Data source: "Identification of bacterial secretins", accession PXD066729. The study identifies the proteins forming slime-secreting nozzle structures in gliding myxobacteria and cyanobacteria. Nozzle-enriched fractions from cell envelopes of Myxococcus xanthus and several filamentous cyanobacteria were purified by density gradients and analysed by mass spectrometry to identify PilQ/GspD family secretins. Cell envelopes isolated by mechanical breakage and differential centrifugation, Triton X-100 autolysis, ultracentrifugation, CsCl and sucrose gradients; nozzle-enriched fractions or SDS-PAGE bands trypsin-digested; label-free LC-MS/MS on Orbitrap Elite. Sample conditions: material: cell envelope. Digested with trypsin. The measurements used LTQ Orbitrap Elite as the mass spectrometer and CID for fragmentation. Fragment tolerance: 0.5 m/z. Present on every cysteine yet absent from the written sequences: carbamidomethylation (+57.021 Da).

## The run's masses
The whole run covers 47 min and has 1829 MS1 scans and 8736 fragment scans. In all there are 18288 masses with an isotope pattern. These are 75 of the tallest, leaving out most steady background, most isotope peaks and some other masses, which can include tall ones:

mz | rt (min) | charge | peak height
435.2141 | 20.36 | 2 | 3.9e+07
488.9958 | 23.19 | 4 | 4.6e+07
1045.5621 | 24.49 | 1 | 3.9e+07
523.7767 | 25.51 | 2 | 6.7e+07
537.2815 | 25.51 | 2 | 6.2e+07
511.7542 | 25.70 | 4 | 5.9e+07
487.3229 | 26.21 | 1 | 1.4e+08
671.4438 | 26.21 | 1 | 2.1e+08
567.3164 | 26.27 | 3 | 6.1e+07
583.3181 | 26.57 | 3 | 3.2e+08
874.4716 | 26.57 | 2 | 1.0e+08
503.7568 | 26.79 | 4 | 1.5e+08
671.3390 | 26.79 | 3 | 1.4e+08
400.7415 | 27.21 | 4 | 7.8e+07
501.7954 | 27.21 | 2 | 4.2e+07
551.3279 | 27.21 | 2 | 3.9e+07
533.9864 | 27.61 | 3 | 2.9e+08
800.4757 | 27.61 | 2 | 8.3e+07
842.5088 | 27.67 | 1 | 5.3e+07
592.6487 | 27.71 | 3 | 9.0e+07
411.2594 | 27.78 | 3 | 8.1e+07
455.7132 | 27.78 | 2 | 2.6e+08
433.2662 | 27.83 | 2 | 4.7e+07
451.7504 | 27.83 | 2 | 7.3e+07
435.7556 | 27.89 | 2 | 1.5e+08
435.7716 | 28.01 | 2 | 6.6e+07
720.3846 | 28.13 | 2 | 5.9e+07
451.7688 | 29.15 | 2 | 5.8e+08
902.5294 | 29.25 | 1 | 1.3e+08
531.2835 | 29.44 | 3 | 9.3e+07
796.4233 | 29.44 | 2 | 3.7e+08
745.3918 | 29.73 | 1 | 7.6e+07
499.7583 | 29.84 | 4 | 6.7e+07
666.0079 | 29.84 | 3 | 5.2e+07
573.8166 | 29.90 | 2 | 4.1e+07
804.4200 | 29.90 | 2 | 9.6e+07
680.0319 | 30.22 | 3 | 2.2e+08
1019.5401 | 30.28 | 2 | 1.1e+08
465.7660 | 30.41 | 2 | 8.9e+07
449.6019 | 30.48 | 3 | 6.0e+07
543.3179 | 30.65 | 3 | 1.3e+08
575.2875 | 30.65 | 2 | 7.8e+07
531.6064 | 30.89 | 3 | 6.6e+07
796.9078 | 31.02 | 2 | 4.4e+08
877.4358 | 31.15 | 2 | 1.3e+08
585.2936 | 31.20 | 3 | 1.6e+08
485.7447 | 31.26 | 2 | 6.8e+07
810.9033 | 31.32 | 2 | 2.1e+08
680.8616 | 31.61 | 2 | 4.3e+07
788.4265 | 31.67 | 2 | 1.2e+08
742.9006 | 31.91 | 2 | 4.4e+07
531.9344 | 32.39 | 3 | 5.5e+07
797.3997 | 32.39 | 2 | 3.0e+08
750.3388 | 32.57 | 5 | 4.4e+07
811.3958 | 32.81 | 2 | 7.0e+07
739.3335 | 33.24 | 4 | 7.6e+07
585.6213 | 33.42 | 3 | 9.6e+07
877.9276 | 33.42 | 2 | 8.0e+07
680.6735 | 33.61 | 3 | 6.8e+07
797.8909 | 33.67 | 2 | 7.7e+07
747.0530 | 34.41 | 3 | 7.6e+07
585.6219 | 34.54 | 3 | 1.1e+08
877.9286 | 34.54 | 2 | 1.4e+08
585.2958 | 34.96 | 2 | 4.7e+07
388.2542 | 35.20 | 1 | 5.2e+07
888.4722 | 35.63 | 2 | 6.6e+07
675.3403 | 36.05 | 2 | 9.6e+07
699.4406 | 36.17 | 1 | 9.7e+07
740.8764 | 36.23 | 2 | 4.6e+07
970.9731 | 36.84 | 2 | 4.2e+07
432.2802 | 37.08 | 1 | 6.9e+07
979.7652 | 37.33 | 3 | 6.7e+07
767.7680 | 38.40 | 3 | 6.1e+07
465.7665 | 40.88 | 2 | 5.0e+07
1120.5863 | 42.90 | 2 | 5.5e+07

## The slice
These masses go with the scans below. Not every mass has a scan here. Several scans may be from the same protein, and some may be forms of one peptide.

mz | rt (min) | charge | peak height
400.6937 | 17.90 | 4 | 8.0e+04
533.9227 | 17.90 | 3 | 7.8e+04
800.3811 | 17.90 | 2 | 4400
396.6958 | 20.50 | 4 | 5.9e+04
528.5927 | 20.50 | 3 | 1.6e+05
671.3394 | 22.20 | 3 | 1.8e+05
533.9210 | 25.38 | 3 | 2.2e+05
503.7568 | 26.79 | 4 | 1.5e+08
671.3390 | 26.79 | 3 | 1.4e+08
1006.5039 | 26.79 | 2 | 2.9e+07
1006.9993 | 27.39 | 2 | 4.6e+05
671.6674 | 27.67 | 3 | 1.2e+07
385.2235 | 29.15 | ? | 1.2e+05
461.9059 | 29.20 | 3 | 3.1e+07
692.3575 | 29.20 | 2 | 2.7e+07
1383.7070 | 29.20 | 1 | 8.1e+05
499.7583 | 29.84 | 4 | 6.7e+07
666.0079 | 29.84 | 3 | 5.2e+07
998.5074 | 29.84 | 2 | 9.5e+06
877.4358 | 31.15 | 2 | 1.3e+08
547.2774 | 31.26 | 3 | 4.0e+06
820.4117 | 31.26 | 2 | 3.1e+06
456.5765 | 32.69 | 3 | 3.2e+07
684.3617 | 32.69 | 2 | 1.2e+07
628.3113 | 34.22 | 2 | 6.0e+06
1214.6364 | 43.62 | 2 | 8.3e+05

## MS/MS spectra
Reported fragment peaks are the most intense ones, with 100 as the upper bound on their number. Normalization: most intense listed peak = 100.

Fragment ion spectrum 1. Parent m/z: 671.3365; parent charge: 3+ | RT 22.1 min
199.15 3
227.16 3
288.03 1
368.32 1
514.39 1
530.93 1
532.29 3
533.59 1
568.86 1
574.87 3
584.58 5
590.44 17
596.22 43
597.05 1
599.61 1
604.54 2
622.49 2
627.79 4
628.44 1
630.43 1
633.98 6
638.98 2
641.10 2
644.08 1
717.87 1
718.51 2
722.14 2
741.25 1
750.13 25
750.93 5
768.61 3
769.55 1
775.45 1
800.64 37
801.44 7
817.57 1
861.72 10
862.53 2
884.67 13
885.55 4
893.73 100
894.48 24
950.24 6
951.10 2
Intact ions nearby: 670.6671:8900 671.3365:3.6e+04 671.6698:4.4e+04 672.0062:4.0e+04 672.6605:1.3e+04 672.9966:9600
Suggested sequence: ILWTGM(+15.99)PHGLDKDQTQR
Chance of being right: 0.99
Protein: Lipoprotein (MXAN_2710, Q1D8U6, Myxococcus xanthus)
Marked peaks: 199.15 a2; 227.16 b2; 532.29 y4; 590.44 y10-H2O++ or y15-NH3+++; 596.22 y15+++; 633.98 y16+++; 638.98 y11-H2O++; 718.51 b6; 750.13 y13++; 800.64 y14++; 884.67 y15-H2O++; 893.73 y15++; 950.24 y16++

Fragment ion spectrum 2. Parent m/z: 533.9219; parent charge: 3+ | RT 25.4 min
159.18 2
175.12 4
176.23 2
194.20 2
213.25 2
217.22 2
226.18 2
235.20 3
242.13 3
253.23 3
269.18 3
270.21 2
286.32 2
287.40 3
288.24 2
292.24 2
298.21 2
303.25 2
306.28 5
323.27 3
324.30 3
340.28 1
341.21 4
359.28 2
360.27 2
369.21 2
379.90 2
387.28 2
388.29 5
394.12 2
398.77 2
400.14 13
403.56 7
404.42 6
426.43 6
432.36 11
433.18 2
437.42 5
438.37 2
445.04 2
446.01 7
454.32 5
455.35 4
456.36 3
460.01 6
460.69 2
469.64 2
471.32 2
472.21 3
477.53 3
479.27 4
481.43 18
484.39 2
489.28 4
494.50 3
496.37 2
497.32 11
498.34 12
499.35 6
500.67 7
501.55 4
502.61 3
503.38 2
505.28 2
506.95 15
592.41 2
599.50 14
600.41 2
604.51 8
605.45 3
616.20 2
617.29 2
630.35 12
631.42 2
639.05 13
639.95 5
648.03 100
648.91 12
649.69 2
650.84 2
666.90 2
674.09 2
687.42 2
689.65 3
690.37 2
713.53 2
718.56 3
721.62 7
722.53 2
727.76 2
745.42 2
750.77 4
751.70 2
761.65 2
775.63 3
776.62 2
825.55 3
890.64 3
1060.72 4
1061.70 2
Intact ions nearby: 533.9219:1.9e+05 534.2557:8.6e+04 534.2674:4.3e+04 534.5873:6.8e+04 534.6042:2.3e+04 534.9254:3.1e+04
Suggested sequence: TGM(+15.99)PHGLDKDQTQR
Chance of being right: 0.99
Protein: Lipoprotein (MXAN_2710, Q1D8U6, Myxococcus xanthus)
Marked peaks: 175.12 y1; 306.28 b3; 432.36 y11+++; 446.01 y7++; 477.53 b9++; 481.43 y12+++; 630.35 y5-NH3; 631.42 y5-NH3 iso1; 639.05 y11-H2O++; 648.03 y11++; 721.62 y12++; 775.63 y6; 776.62 y6 iso1; 825.55 b8; 890.64 y7; 1060.72 y9; 1061.70 y9 iso1

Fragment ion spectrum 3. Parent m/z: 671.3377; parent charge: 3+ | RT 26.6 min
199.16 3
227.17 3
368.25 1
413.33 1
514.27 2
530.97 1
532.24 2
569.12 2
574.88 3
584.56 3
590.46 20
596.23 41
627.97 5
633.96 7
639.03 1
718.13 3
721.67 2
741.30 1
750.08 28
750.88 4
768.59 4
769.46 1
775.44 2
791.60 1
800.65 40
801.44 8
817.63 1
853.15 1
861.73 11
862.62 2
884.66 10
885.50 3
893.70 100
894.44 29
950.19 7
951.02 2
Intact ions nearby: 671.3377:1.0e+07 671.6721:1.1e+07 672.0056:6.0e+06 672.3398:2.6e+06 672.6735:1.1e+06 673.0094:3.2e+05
Same precursor as scan 1, but 5 min later. Recurring here: scan 1's b6, y4, y13++, y14++, y15++, y15+++, y16++ and y16+++.
Suggested sequence: ILWTGM(+15.99)PHGLDKDQTQR
Chance of being right: 0.99
Protein: Lipoprotein (MXAN_2710, Q1D8U6, Myxococcus xanthus)
Marked peaks: 199.16 a2; 227.17 b2; 532.24 y4; 590.46 y10-H2O++ or y15-NH3+++; 596.23 y15+++; 633.96 y16+++; 718.13 b6; 721.67 y12++; 750.08 y13++; 800.65 y14++; 884.66 y15-H2O++; 893.70 y15++; 950.19 y16++

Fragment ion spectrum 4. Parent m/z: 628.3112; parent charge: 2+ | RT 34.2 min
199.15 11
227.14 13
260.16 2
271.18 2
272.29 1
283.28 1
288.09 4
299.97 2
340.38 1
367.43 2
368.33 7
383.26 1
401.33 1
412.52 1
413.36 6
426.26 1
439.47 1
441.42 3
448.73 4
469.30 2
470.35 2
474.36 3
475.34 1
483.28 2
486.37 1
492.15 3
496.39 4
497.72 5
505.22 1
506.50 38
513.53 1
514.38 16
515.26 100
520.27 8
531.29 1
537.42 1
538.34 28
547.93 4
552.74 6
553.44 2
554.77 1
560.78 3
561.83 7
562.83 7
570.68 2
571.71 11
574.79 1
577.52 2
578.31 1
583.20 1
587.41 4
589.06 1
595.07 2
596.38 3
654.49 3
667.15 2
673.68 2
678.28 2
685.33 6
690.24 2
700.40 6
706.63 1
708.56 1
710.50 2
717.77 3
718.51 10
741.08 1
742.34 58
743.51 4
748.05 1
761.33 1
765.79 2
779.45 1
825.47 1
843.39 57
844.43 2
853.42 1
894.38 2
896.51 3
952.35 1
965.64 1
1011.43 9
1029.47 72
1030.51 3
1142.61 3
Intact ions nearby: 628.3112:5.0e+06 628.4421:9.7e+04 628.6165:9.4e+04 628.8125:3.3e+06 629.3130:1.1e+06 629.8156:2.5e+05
Against scan 1, this peptide measures about 756.38 Da lighter. Shared peaks include scan 1's b2 and b6. Moved by the same mass, divided by the ion's charge: scan 1's y15++ to 515.26 (y9++ here), y16++ to 571.71 (y10++ here).
Suggested sequence: ILWTGM(+15.99)PHGLD
Chance of being right: 0.99
Protein: Lipoprotein (MXAN_2710, Q1D8U6, Myxococcus xanthus)
Marked peaks: 199.15 a2; 227.14 b2; 413.36 b3; 496.39 b4-H2O; 506.50 y9-H2O++; 514.38 b4; 515.26 y9++; 520.27 y5-H2O; 538.34 y5; 553.44 b5-H2O; 571.71 y10++; 685.33 y6; 700.40 b6-H2O; 718.51 b6; 742.34 y7; 743.51 y7 iso1; 843.39 y8; 844.43 y8 iso1; 1011.43 y9-H2O; 1029.47 y9; 1030.51 y9 iso1; 1142.61 y10

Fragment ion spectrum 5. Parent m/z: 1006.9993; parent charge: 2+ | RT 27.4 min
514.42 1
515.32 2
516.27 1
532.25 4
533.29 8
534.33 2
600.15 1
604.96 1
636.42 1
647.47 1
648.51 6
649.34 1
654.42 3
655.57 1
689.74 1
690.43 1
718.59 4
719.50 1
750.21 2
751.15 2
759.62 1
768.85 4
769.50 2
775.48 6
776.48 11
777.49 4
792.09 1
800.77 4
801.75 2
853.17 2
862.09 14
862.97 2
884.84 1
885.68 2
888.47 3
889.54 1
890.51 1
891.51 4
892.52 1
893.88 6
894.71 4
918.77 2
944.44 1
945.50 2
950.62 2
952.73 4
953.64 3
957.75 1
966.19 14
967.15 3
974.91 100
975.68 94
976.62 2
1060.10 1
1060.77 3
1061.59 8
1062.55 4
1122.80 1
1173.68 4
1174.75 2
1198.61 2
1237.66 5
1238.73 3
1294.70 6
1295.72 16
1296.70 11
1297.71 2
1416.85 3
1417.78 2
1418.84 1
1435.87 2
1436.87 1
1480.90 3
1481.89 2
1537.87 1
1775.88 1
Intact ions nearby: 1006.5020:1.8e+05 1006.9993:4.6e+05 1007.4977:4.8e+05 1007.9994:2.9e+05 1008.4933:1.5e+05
Suggested sequence: ILWTGM(+15.99)PHGLDKDQTQ(+0.98)R
Chance of being right: 0.60
Other possibilities: ILWTGM(+15.99)PHGLDKDQ(+0.98)TQR (0.35)
Protein: Lipoprotein (MXAN_2710, Q1D8U6, Myxococcus xanthus)
Marked peaks for the first candidate: 515.32 y4-H2O; 533.29 y4; 534.33 y4 iso1; 718.59 b6; 719.50 b6 iso1; 776.48 y6; 777.49 y6 iso1; 891.51 y7; 892.52 y7 iso1; 1061.59 y9; 1062.55 y9 iso1; 1237.66 b11; 1238.73 b11 iso1; 1295.72 y11; 1296.70 y11 iso1; 1480.90 b13

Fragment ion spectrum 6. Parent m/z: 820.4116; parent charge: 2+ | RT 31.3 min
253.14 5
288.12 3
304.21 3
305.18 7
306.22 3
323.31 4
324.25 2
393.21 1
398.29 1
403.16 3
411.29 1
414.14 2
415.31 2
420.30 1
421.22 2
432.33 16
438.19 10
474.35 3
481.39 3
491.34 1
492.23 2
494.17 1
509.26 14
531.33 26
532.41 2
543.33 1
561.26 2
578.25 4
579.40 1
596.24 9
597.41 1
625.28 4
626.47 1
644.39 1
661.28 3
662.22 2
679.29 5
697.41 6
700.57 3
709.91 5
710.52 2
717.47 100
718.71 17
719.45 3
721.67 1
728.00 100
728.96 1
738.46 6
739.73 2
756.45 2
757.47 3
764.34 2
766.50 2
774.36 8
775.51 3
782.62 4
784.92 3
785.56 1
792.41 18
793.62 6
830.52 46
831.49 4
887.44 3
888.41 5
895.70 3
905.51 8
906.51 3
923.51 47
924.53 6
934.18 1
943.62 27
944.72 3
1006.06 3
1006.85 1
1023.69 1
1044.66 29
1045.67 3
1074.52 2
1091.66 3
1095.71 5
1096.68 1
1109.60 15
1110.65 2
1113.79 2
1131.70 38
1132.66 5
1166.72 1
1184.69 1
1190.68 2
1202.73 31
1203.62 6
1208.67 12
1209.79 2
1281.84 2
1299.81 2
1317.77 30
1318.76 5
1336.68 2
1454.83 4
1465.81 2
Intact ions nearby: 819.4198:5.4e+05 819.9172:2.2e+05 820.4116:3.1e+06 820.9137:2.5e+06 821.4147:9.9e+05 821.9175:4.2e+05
Suggested sequence: GQHDASTLIWVQER
Chance of being right: 0.99
Protein: Lipoprotein (MXAN_2710, Q1D8U6, Myxococcus xanthus)
Marked peaks: 304.21 y2; 305.18 b3-H2O; 323.31 b3; 432.33 y3; 438.19 b4; 481.39 a5; 509.26 b5; 531.33 y4; 532.41 y4 iso1; 578.25 b6-H2O; 596.24 b6; 597.41 b6 iso1; 679.29 b7-H2O; 697.41 b7; 717.47 y5; 728.00 y12++; 792.41 b8-H2O; 830.52 y6; 831.49 y6 iso1; 905.51 b9-H2O; 923.51 b9; 924.53 b9 iso1; 943.62 y7; 944.72 y7 iso1; 1044.66 y8; 1045.67 y8 iso1; 1091.66 b10-H2O; 1109.60 b10; 1110.65 b10 iso1; 1131.70 y9; 1132.66 y9 iso1; 1202.73 y10; 1203.62 y10 iso1; 1208.67 b11; 1209.79 b11 iso1; 1299.81 y11-H2O; 1317.77 y11; 1336.68 b12; 1454.83 y12; 1465.81 b13

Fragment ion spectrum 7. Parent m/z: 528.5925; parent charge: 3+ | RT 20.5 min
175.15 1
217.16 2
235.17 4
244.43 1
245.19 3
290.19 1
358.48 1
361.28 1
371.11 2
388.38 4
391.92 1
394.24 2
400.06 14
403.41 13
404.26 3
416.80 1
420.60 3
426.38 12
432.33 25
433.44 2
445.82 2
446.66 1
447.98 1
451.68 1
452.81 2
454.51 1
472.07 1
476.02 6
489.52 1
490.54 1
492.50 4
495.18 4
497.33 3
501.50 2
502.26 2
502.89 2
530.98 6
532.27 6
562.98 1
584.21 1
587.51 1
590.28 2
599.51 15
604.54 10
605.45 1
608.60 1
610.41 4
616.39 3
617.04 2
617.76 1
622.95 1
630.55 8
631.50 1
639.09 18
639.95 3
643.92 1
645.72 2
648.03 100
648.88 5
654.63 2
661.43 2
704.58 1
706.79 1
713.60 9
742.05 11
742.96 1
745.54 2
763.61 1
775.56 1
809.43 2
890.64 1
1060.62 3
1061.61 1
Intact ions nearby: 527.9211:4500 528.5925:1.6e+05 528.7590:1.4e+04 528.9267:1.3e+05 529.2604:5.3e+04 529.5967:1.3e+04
Compared with scan 2, this peptide measures about 15.99 Da lighter. Recurring here: scan 2's y7++, y9, y11++ and y11+++. Moved by the same mass, divided by the ion's charge: that scan's y12++ to 713.60, y12+++ to 476.02.
Suggested sequence: TGMPHGLDKDQTQR
Chance of being right: 0.99
Protein: Lipoprotein (MXAN_2710, Q1D8U6, Myxococcus xanthus)
Marked peaks: 400.06 y10+++; 426.38 y11-H2O+++; 432.33 y11+++; 445.82 y7++; 476.02 y12+++; 495.18 y13+++; 502.26 y8++; 530.98 y9++; 532.27 y4; 599.51 y10++; 639.09 y11-H2O++; 648.03 y11++; 713.60 y12++; 742.05 y13++; 1060.62 y9; 1061.61 y9 iso1

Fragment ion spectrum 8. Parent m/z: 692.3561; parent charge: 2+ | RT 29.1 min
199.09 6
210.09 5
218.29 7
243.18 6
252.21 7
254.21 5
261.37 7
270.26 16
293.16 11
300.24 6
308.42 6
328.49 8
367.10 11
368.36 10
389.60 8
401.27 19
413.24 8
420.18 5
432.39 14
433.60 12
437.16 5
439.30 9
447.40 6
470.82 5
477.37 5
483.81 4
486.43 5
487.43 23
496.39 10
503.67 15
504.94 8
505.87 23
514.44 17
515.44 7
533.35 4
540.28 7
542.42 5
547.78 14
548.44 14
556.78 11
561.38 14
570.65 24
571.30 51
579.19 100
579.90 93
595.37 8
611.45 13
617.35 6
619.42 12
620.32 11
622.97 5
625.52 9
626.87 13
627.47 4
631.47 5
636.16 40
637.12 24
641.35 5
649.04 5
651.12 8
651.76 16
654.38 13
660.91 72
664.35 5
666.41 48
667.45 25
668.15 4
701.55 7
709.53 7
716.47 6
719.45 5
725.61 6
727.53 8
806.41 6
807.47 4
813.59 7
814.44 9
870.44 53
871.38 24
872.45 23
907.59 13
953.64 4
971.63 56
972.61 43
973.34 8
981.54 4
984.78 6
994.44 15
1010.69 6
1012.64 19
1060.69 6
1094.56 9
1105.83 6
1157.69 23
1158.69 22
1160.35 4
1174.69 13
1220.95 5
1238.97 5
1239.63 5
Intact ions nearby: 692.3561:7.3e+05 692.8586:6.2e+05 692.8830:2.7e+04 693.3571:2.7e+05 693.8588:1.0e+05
Relative to scan 4, this peptide measures about 128.09 Da heavier. The peaks in common include that scan's b3 and b4. Moved by the same mass: that scan's y5 to 666.41 (y6 here), y6 to 813.59 (y7 here), y7 to 870.44 (y8 here), y8 to 971.63 (y9 here), y9 to 1157.69 (y10 here).
Suggested sequence: ILWTGM(+15.99)PHGLDK
Chance of being right: 0.99
Protein: Lipoprotein (MXAN_2710, Q1D8U6, Myxococcus xanthus)
Marked peaks: 413.24 b3; 432.39 y4; 496.39 b4-H2O; 514.44 b4; 515.44 b4 iso1; 571.30 b5; 579.19 y10++; 636.16 y11++; 666.41 y6; 667.45 y6 iso1; 813.59 y7; 870.44 y8; 871.38 y8 iso1; 953.64 y9-H2O; 971.63 y9; 972.61 y9 iso1; 981.54 a9; 1157.69 y10

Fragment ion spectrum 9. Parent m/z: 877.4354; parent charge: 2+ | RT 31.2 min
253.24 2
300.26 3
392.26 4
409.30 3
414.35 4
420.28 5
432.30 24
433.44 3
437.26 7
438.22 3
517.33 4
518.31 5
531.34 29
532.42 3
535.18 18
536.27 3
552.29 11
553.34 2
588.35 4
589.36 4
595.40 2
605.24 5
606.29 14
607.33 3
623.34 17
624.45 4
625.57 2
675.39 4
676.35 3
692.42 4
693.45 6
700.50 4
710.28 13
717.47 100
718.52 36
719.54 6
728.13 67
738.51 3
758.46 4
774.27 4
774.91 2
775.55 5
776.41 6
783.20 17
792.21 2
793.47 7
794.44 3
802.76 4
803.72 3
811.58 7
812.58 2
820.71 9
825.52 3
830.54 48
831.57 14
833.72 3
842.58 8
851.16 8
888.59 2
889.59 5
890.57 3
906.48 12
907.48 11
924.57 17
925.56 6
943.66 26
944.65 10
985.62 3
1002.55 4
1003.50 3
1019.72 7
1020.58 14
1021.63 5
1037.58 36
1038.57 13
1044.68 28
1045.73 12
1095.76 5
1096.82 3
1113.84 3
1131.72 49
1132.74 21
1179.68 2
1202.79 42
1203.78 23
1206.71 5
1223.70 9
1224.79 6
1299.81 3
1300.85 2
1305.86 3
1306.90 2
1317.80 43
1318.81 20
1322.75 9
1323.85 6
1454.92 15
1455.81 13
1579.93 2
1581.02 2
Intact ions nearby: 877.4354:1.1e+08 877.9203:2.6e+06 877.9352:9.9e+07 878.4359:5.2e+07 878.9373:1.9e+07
Compared with scan 6, this peptide measures about 114.05 Da heavier. Shared peaks include scan 6's y6, y7, y8, y9, y10, y11, y12 and y12++. Shifted by that mass: that scan's b3 to 437.26 (b4 here), b4 to 552.29 (b5 here), b5 to 623.34 (b6 here), b6 to 710.28 (b7 here), b9 to 1037.58 (b10 here).
Suggested sequence: NGQHDASTLIWVQER
Chance of being right: 0.99
Protein: Lipoprotein (MXAN_2710, Q1D8U6, Myxococcus xanthus)
Marked peaks: 300.26 b3; 409.30 a4; 414.35 y3-H2O; 420.28 b4-NH3; 432.30 y3; 433.44 y3 iso1; 437.26 b4; 438.22 b4 iso1; 531.34 y4; 532.42 y4 iso1; 535.18 b5-NH3; 536.27 b5-NH3 iso1; 552.29 b5; 553.34 b5 iso1; 595.40 a6; 605.24 b6-H2O; 606.29 b6-NH3; 607.33 b6-NH3 iso1; 623.34 b6; 624.45 b6 iso1; 692.42 b7-H2O; 700.50 y5-NH3; 710.28 b7; 717.47 y5; 718.52 y5 iso1; 728.13 y12++; 783.20 y13-H2O++; 793.47 b8-H2O; 820.71 y14++; 830.54 y6; 831.57 y6 iso1; 906.48 b9-H2O; 924.57 b9; 943.66 y7; 944.65 y7 iso1; 1020.58 b10-NH3; 1021.63 b10-NH3 iso1; 1037.58 b10; 1038.57 b10 iso1; 1044.68 y8; 1045.73 y8 iso1; 1131.72 y9; 1132.74 y9 iso1; 1202.79 y10; 1203.78 y10 iso1; 1206.71 b11-NH3; 1223.70 b11; 1224.79 b11 iso1; 1299.81 y11-H2O; 1300.85 y11-H2O iso1; 1317.80 y11; 1318.81 y11 iso1; 1322.75 b12; 1323.85 b12 iso1; 1454.92 y12; 1455.81 y12 iso1; 1579.93 b14; 1581.02 b14 iso1

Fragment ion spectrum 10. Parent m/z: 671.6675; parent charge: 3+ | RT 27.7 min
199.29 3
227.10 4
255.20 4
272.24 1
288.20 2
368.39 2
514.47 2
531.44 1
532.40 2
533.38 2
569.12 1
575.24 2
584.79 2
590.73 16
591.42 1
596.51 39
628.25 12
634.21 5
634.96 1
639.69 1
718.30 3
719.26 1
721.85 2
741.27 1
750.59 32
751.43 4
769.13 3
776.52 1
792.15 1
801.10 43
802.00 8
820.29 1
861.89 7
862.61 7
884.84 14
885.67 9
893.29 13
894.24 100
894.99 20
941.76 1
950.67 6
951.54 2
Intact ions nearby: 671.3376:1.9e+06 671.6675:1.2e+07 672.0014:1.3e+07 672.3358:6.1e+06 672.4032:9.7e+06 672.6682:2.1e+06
Suggested sequence: ILWTGM(+15.99)PHGLDKDQTQ(+0.98)R
Chance of being right: 0.45
Other possibilities: ILWTGM(+15.99)PHGLDKDQ(+0.98)TQR (0.45)
Protein: Lipoprotein (MXAN_2710, Q1D8U6, Myxococcus xanthus)
Marked peaks for the first candidate: 199.29 a2; 227.10 b2; 590.73 y10-H2O++ or y15-NH3+++; 596.51 y15+++; 634.21 y16+++; 718.30 b6; 719.26 b6 iso1; 750.59 y13++; 801.10 y14++; 884.84 y15-H2O++; 894.24 y15++; 950.67 y16++

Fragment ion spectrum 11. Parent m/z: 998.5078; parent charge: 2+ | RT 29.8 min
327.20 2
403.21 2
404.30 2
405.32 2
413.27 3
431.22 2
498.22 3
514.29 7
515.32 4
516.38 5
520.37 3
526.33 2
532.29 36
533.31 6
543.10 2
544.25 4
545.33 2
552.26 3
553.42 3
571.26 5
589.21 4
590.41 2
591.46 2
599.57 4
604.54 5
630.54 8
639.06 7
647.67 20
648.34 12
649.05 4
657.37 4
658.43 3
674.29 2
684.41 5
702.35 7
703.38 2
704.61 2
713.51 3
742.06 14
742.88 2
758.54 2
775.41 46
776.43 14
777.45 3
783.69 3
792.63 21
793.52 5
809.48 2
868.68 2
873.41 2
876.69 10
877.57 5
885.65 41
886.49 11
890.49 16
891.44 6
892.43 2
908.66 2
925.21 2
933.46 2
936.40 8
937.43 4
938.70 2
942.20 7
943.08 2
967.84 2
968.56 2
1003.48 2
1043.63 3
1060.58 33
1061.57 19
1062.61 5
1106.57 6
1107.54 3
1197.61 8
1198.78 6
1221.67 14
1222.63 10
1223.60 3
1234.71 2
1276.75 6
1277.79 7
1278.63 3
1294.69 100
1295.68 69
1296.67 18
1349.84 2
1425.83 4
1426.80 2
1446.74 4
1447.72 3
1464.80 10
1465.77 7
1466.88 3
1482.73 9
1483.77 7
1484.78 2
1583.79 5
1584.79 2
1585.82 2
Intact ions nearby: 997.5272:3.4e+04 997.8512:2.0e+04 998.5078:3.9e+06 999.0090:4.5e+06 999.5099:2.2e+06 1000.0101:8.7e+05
Relative to scan 1, this peptide measures about 15.99 Da lighter. Recurring here: that scan's y4. Moved by the same mass, divided by the ion's charge: scan 1's b6 to 702.35, y13++ to 742.06, y14++ to 792.63, y15++ to 885.65, y16++ to 942.20.
Suggested sequence: ILWTGMPHGLDKDQTQR
Chance of being right: 0.99
Protein: Lipoprotein (MXAN_2710, Q1D8U6, Myxococcus xanthus)
Marked peaks: 404.30 y3; 413.27 b3; 532.29 y4; 533.31 y4 iso1; 553.42 b5-H2O; 571.26 b5; 647.67 y11++; 684.41 b6-H2O; 702.35 b6; 703.38 b6 iso1; 713.51 y12++; 742.06 y13++; 775.41 y6; 776.43 y6 iso1; 792.63 y14++; 873.41 y7-NH3; 876.69 y15-H2O++; 885.65 y15++; 890.49 y7; 891.44 y7 iso1; 936.40 b8; 937.43 b8 iso1; 942.20 y16++; 1003.48 y8; 1043.63 y9-NH3; 1060.58 y9; 1061.57 y9 iso1; 1106.57 b10; 1107.54 b10 iso1; 1197.61 y10; 1198.78 y10 iso1; 1221.67 b11; 1222.63 b11 iso1; 1276.75 y11-H2O; 1294.69 y11; 1295.68 y11 iso1; 1425.83 y12; 1426.80 y12 iso1; 1446.74 b13-H2O; 1464.80 b13; 1482.73 y13; 1483.77 y13 iso1; 1583.79 y14; 1584.79 y14 iso1

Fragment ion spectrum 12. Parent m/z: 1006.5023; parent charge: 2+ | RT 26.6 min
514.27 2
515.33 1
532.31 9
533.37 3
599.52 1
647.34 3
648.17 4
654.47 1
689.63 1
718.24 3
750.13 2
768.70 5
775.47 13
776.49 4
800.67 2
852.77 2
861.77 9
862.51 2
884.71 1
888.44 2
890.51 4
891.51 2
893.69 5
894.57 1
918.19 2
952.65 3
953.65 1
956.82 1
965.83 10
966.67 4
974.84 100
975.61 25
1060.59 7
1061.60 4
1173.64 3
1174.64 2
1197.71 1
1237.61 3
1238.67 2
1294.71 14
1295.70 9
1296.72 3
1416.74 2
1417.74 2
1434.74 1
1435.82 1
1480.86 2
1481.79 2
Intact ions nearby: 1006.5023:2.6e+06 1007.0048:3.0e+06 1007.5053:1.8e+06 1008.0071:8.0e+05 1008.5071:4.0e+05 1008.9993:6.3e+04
The same neutral mass as scan 3, in a different charge state and at about the same time. The peaks in common include that scan's y4, y14++ and y15++.
Suggested sequence: ILWTGM(+15.99)PHGLDKDQTQR
Chance of being right: 0.99
Protein: Lipoprotein (MXAN_2710, Q1D8U6, Myxococcus xanthus)
Marked peaks: 532.31 y4; 533.37 y4 iso1; 647.34 y5; 775.47 y6; 776.49 y6 iso1; 800.67 y14++; 890.51 y7; 891.51 y7 iso1; 893.69 y15++; 952.65 b8; 953.65 b8 iso1; 1060.59 y9; 1061.60 y9 iso1; 1237.61 b11; 1238.67 b11 iso1; 1294.71 y11; 1295.70 y11 iso1

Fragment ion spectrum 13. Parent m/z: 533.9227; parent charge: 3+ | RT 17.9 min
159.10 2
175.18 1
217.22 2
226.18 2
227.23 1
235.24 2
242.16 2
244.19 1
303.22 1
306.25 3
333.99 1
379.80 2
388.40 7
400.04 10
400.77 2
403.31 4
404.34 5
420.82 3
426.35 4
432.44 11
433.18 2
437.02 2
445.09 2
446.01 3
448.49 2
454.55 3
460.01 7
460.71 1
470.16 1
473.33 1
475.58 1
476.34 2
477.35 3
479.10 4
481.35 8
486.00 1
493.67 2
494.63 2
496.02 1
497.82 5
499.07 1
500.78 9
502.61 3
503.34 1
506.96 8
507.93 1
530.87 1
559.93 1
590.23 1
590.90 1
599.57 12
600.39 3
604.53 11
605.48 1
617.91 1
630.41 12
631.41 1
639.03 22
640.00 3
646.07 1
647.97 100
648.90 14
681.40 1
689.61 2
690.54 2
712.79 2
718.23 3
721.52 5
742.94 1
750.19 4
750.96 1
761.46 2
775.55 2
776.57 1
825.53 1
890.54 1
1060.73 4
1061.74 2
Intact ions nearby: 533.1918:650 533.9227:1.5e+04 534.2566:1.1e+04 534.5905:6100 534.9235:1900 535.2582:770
The same precursor as scan 2, but 7 min earlier. Shared peaks include scan 2's b3, b9++, y7++, y9, y11++, y11+++, y12++ and y12+++.
Suggested sequence: TGM(+15.99)PHGLDKDQTQR
Chance of being right: 0.99
Protein: Lipoprotein (MXAN_2710, Q1D8U6, Myxococcus xanthus)
Marked peaks: 306.25 b3; 388.40 y6++; 403.31 b4; 404.34 y3; 432.44 y11+++; 446.01 y7++; 477.35 b9++; 481.35 y12+++; 502.61 y8++; 599.57 y10++; 630.41 y5-NH3; 631.41 y5-NH3 iso1; 639.03 y11-H2O++; 647.97 y11++; 721.52 y12++; 750.19 y13++; 1060.73 y9; 1061.74 y9 iso1

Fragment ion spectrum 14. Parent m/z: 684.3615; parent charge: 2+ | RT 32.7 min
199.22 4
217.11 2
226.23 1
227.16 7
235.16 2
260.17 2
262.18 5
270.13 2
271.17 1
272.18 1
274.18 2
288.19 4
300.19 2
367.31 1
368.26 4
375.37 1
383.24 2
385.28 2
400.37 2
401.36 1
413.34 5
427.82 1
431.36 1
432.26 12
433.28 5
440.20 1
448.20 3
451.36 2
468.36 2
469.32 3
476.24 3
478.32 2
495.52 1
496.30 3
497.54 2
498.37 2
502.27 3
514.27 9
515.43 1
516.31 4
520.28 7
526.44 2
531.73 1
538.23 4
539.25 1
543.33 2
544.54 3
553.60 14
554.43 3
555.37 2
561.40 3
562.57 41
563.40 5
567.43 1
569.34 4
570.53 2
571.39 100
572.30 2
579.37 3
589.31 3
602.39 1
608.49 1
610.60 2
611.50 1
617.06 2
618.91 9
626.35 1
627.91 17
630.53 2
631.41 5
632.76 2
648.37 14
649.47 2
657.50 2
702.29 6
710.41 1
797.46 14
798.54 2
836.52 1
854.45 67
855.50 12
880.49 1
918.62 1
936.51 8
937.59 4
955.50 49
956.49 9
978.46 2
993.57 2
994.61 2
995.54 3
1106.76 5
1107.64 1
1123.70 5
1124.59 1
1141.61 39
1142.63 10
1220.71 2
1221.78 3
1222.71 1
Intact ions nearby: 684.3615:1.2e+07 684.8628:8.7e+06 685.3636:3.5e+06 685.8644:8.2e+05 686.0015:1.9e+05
Relative to scan 8, the neutral mass is about 15.99 Da lighter. The peaks in common include scan 8's b3, b4, b5 and y4. Moved by the same mass, divided by the ion's charge: that scan's y7 to 797.46, y8 to 854.45, y9 to 955.50, y10 to 1141.61, y11++ to 627.91.
Suggested sequence: ILWTGMPHGLDK
Chance of being right: 0.99
Protein: Lipoprotein (MXAN_2710, Q1D8U6, Myxococcus xanthus)
Marked peaks: 199.22 a2; 227.16 b2; 262.18 y2; 413.34 b3; 432.26 y4; 496.30 b4-H2O; 514.27 b4; 515.43 b4 iso1; 543.33 a5; 562.57 y10-H2O++; 569.34 y5; 570.53 y5 iso1; 571.39 b5; 572.30 b5 iso1; 618.91 y11-H2O++; 627.91 y11++; 648.37 y6-H2O; 649.47 y6-H2O iso1; 702.29 b6; 797.46 y7; 798.54 y7 iso1; 854.45 y8; 855.50 y8 iso1; 936.51 b8; 937.59 b8 iso1; 955.50 y9; 956.49 y9 iso1; 993.57 b9; 1106.76 b10; 1107.64 b10 iso1; 1141.61 y10; 1142.63 y10 iso1; 1221.78 b11; 1222.71 b11 iso1

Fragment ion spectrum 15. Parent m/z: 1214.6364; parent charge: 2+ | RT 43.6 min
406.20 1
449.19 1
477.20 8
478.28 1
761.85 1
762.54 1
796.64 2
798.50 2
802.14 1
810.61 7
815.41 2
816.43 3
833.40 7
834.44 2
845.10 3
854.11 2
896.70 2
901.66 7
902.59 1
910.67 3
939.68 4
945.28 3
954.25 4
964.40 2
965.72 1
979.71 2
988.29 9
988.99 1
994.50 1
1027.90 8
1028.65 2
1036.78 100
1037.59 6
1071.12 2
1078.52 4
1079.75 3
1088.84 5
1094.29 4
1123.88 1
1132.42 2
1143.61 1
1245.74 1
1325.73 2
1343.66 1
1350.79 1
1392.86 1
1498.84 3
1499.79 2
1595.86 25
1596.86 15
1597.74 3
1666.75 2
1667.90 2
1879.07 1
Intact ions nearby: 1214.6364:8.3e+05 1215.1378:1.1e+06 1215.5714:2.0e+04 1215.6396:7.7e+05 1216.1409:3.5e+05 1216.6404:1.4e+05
Suggested sequence: QLDPPPNAPPPLINHFGGISISF
Chance of being right: 0.99
Protein: Lipoprotein (MXAN_2710, Q1D8U6, Myxococcus xanthus)
Marked peaks: 815.41 b8-H2O; 816.43 b8-NH3; 833.40 b8; 834.44 b8 iso1; 939.68 y18++; 964.40 y9; 988.29 y19++; 1036.78 y20++; 1078.52 y10; 1094.29 y21++; 1498.84 y14; 1499.79 y14 iso1; 1595.86 y15; 1596.86 y15 iso1

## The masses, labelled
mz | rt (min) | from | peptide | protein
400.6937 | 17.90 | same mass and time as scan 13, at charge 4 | TGM(+15.99)PHGLDKDQTQR | Lipoprotein (Q1D8U6)
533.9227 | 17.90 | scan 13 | TGM(+15.99)PHGLDKDQTQR | Lipoprotein (Q1D8U6)
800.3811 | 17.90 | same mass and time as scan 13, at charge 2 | TGM(+15.99)PHGLDKDQTQR | Lipoprotein (Q1D8U6)
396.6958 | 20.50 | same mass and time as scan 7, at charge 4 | TGMPHGLDKDQTQR | Lipoprotein (Q1D8U6)
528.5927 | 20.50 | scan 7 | TGMPHGLDKDQTQR | Lipoprotein (Q1D8U6)
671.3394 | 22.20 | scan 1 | ILWTGM(+15.99)PHGLDKDQTQR | Lipoprotein (Q1D8U6)
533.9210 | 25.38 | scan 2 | TGM(+15.99)PHGLDKDQTQR | Lipoprotein (Q1D8U6)
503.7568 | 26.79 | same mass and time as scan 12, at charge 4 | ILWTGM(+15.99)PHGLDKDQTQR | Lipoprotein (Q1D8U6)
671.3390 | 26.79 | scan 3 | ILWTGM(+15.99)PHGLDKDQTQR | Lipoprotein (Q1D8U6)
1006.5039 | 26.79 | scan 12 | ILWTGM(+15.99)PHGLDKDQTQR | Lipoprotein (Q1D8U6)
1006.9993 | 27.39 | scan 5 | ILWTGM(+15.99)PHGLDKDQTQ(+0.98)R (site uncertain) | Lipoprotein (Q1D8U6)
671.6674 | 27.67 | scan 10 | ILWTGM(+15.99)PHGLDKDQTQ(+0.98)R (site uncertain) | Lipoprotein (Q1D8U6)
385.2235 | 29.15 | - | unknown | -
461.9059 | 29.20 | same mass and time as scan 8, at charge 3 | ILWTGM(+15.99)PHGLDK | Lipoprotein (Q1D8U6)
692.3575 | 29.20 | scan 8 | ILWTGM(+15.99)PHGLDK | Lipoprotein (Q1D8U6)
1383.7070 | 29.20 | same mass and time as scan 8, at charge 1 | ILWTGM(+15.99)PHGLDK | Lipoprotein (Q1D8U6)
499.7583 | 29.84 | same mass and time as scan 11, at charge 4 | ILWTGMPHGLDKDQTQR | Lipoprotein (Q1D8U6)
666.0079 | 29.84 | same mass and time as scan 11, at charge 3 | ILWTGMPHGLDKDQTQR | Lipoprotein (Q1D8U6)
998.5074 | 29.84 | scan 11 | ILWTGMPHGLDKDQTQR | Lipoprotein (Q1D8U6)
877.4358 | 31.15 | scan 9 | NGQHDASTLIWVQER | Lipoprotein (Q1D8U6)
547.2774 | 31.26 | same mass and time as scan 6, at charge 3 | GQHDASTLIWVQER | Lipoprotein (Q1D8U6)
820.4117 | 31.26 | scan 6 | GQHDASTLIWVQER | Lipoprotein (Q1D8U6)
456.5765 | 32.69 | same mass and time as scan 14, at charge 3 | ILWTGMPHGLDK | Lipoprotein (Q1D8U6)
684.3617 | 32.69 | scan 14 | ILWTGMPHGLDK | Lipoprotein (Q1D8U6)
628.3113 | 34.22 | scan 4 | ILWTGM(+15.99)PHGLD | Lipoprotein (Q1D8U6)
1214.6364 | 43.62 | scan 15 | QLDPPPNAPPPLINHFGGISISF | Lipoprotein (Q1D8U6)

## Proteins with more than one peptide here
- Scans 1, 2, 3, 4, 5, 6, 7, 8, 9, 10, 11, 12, 13, 14 and 15: 7 peptides of Lipoprotein (MXAN_2710, Q1D8U6, Myxococcus xanthus). These scans cover residues 375-429 of its 531 residues.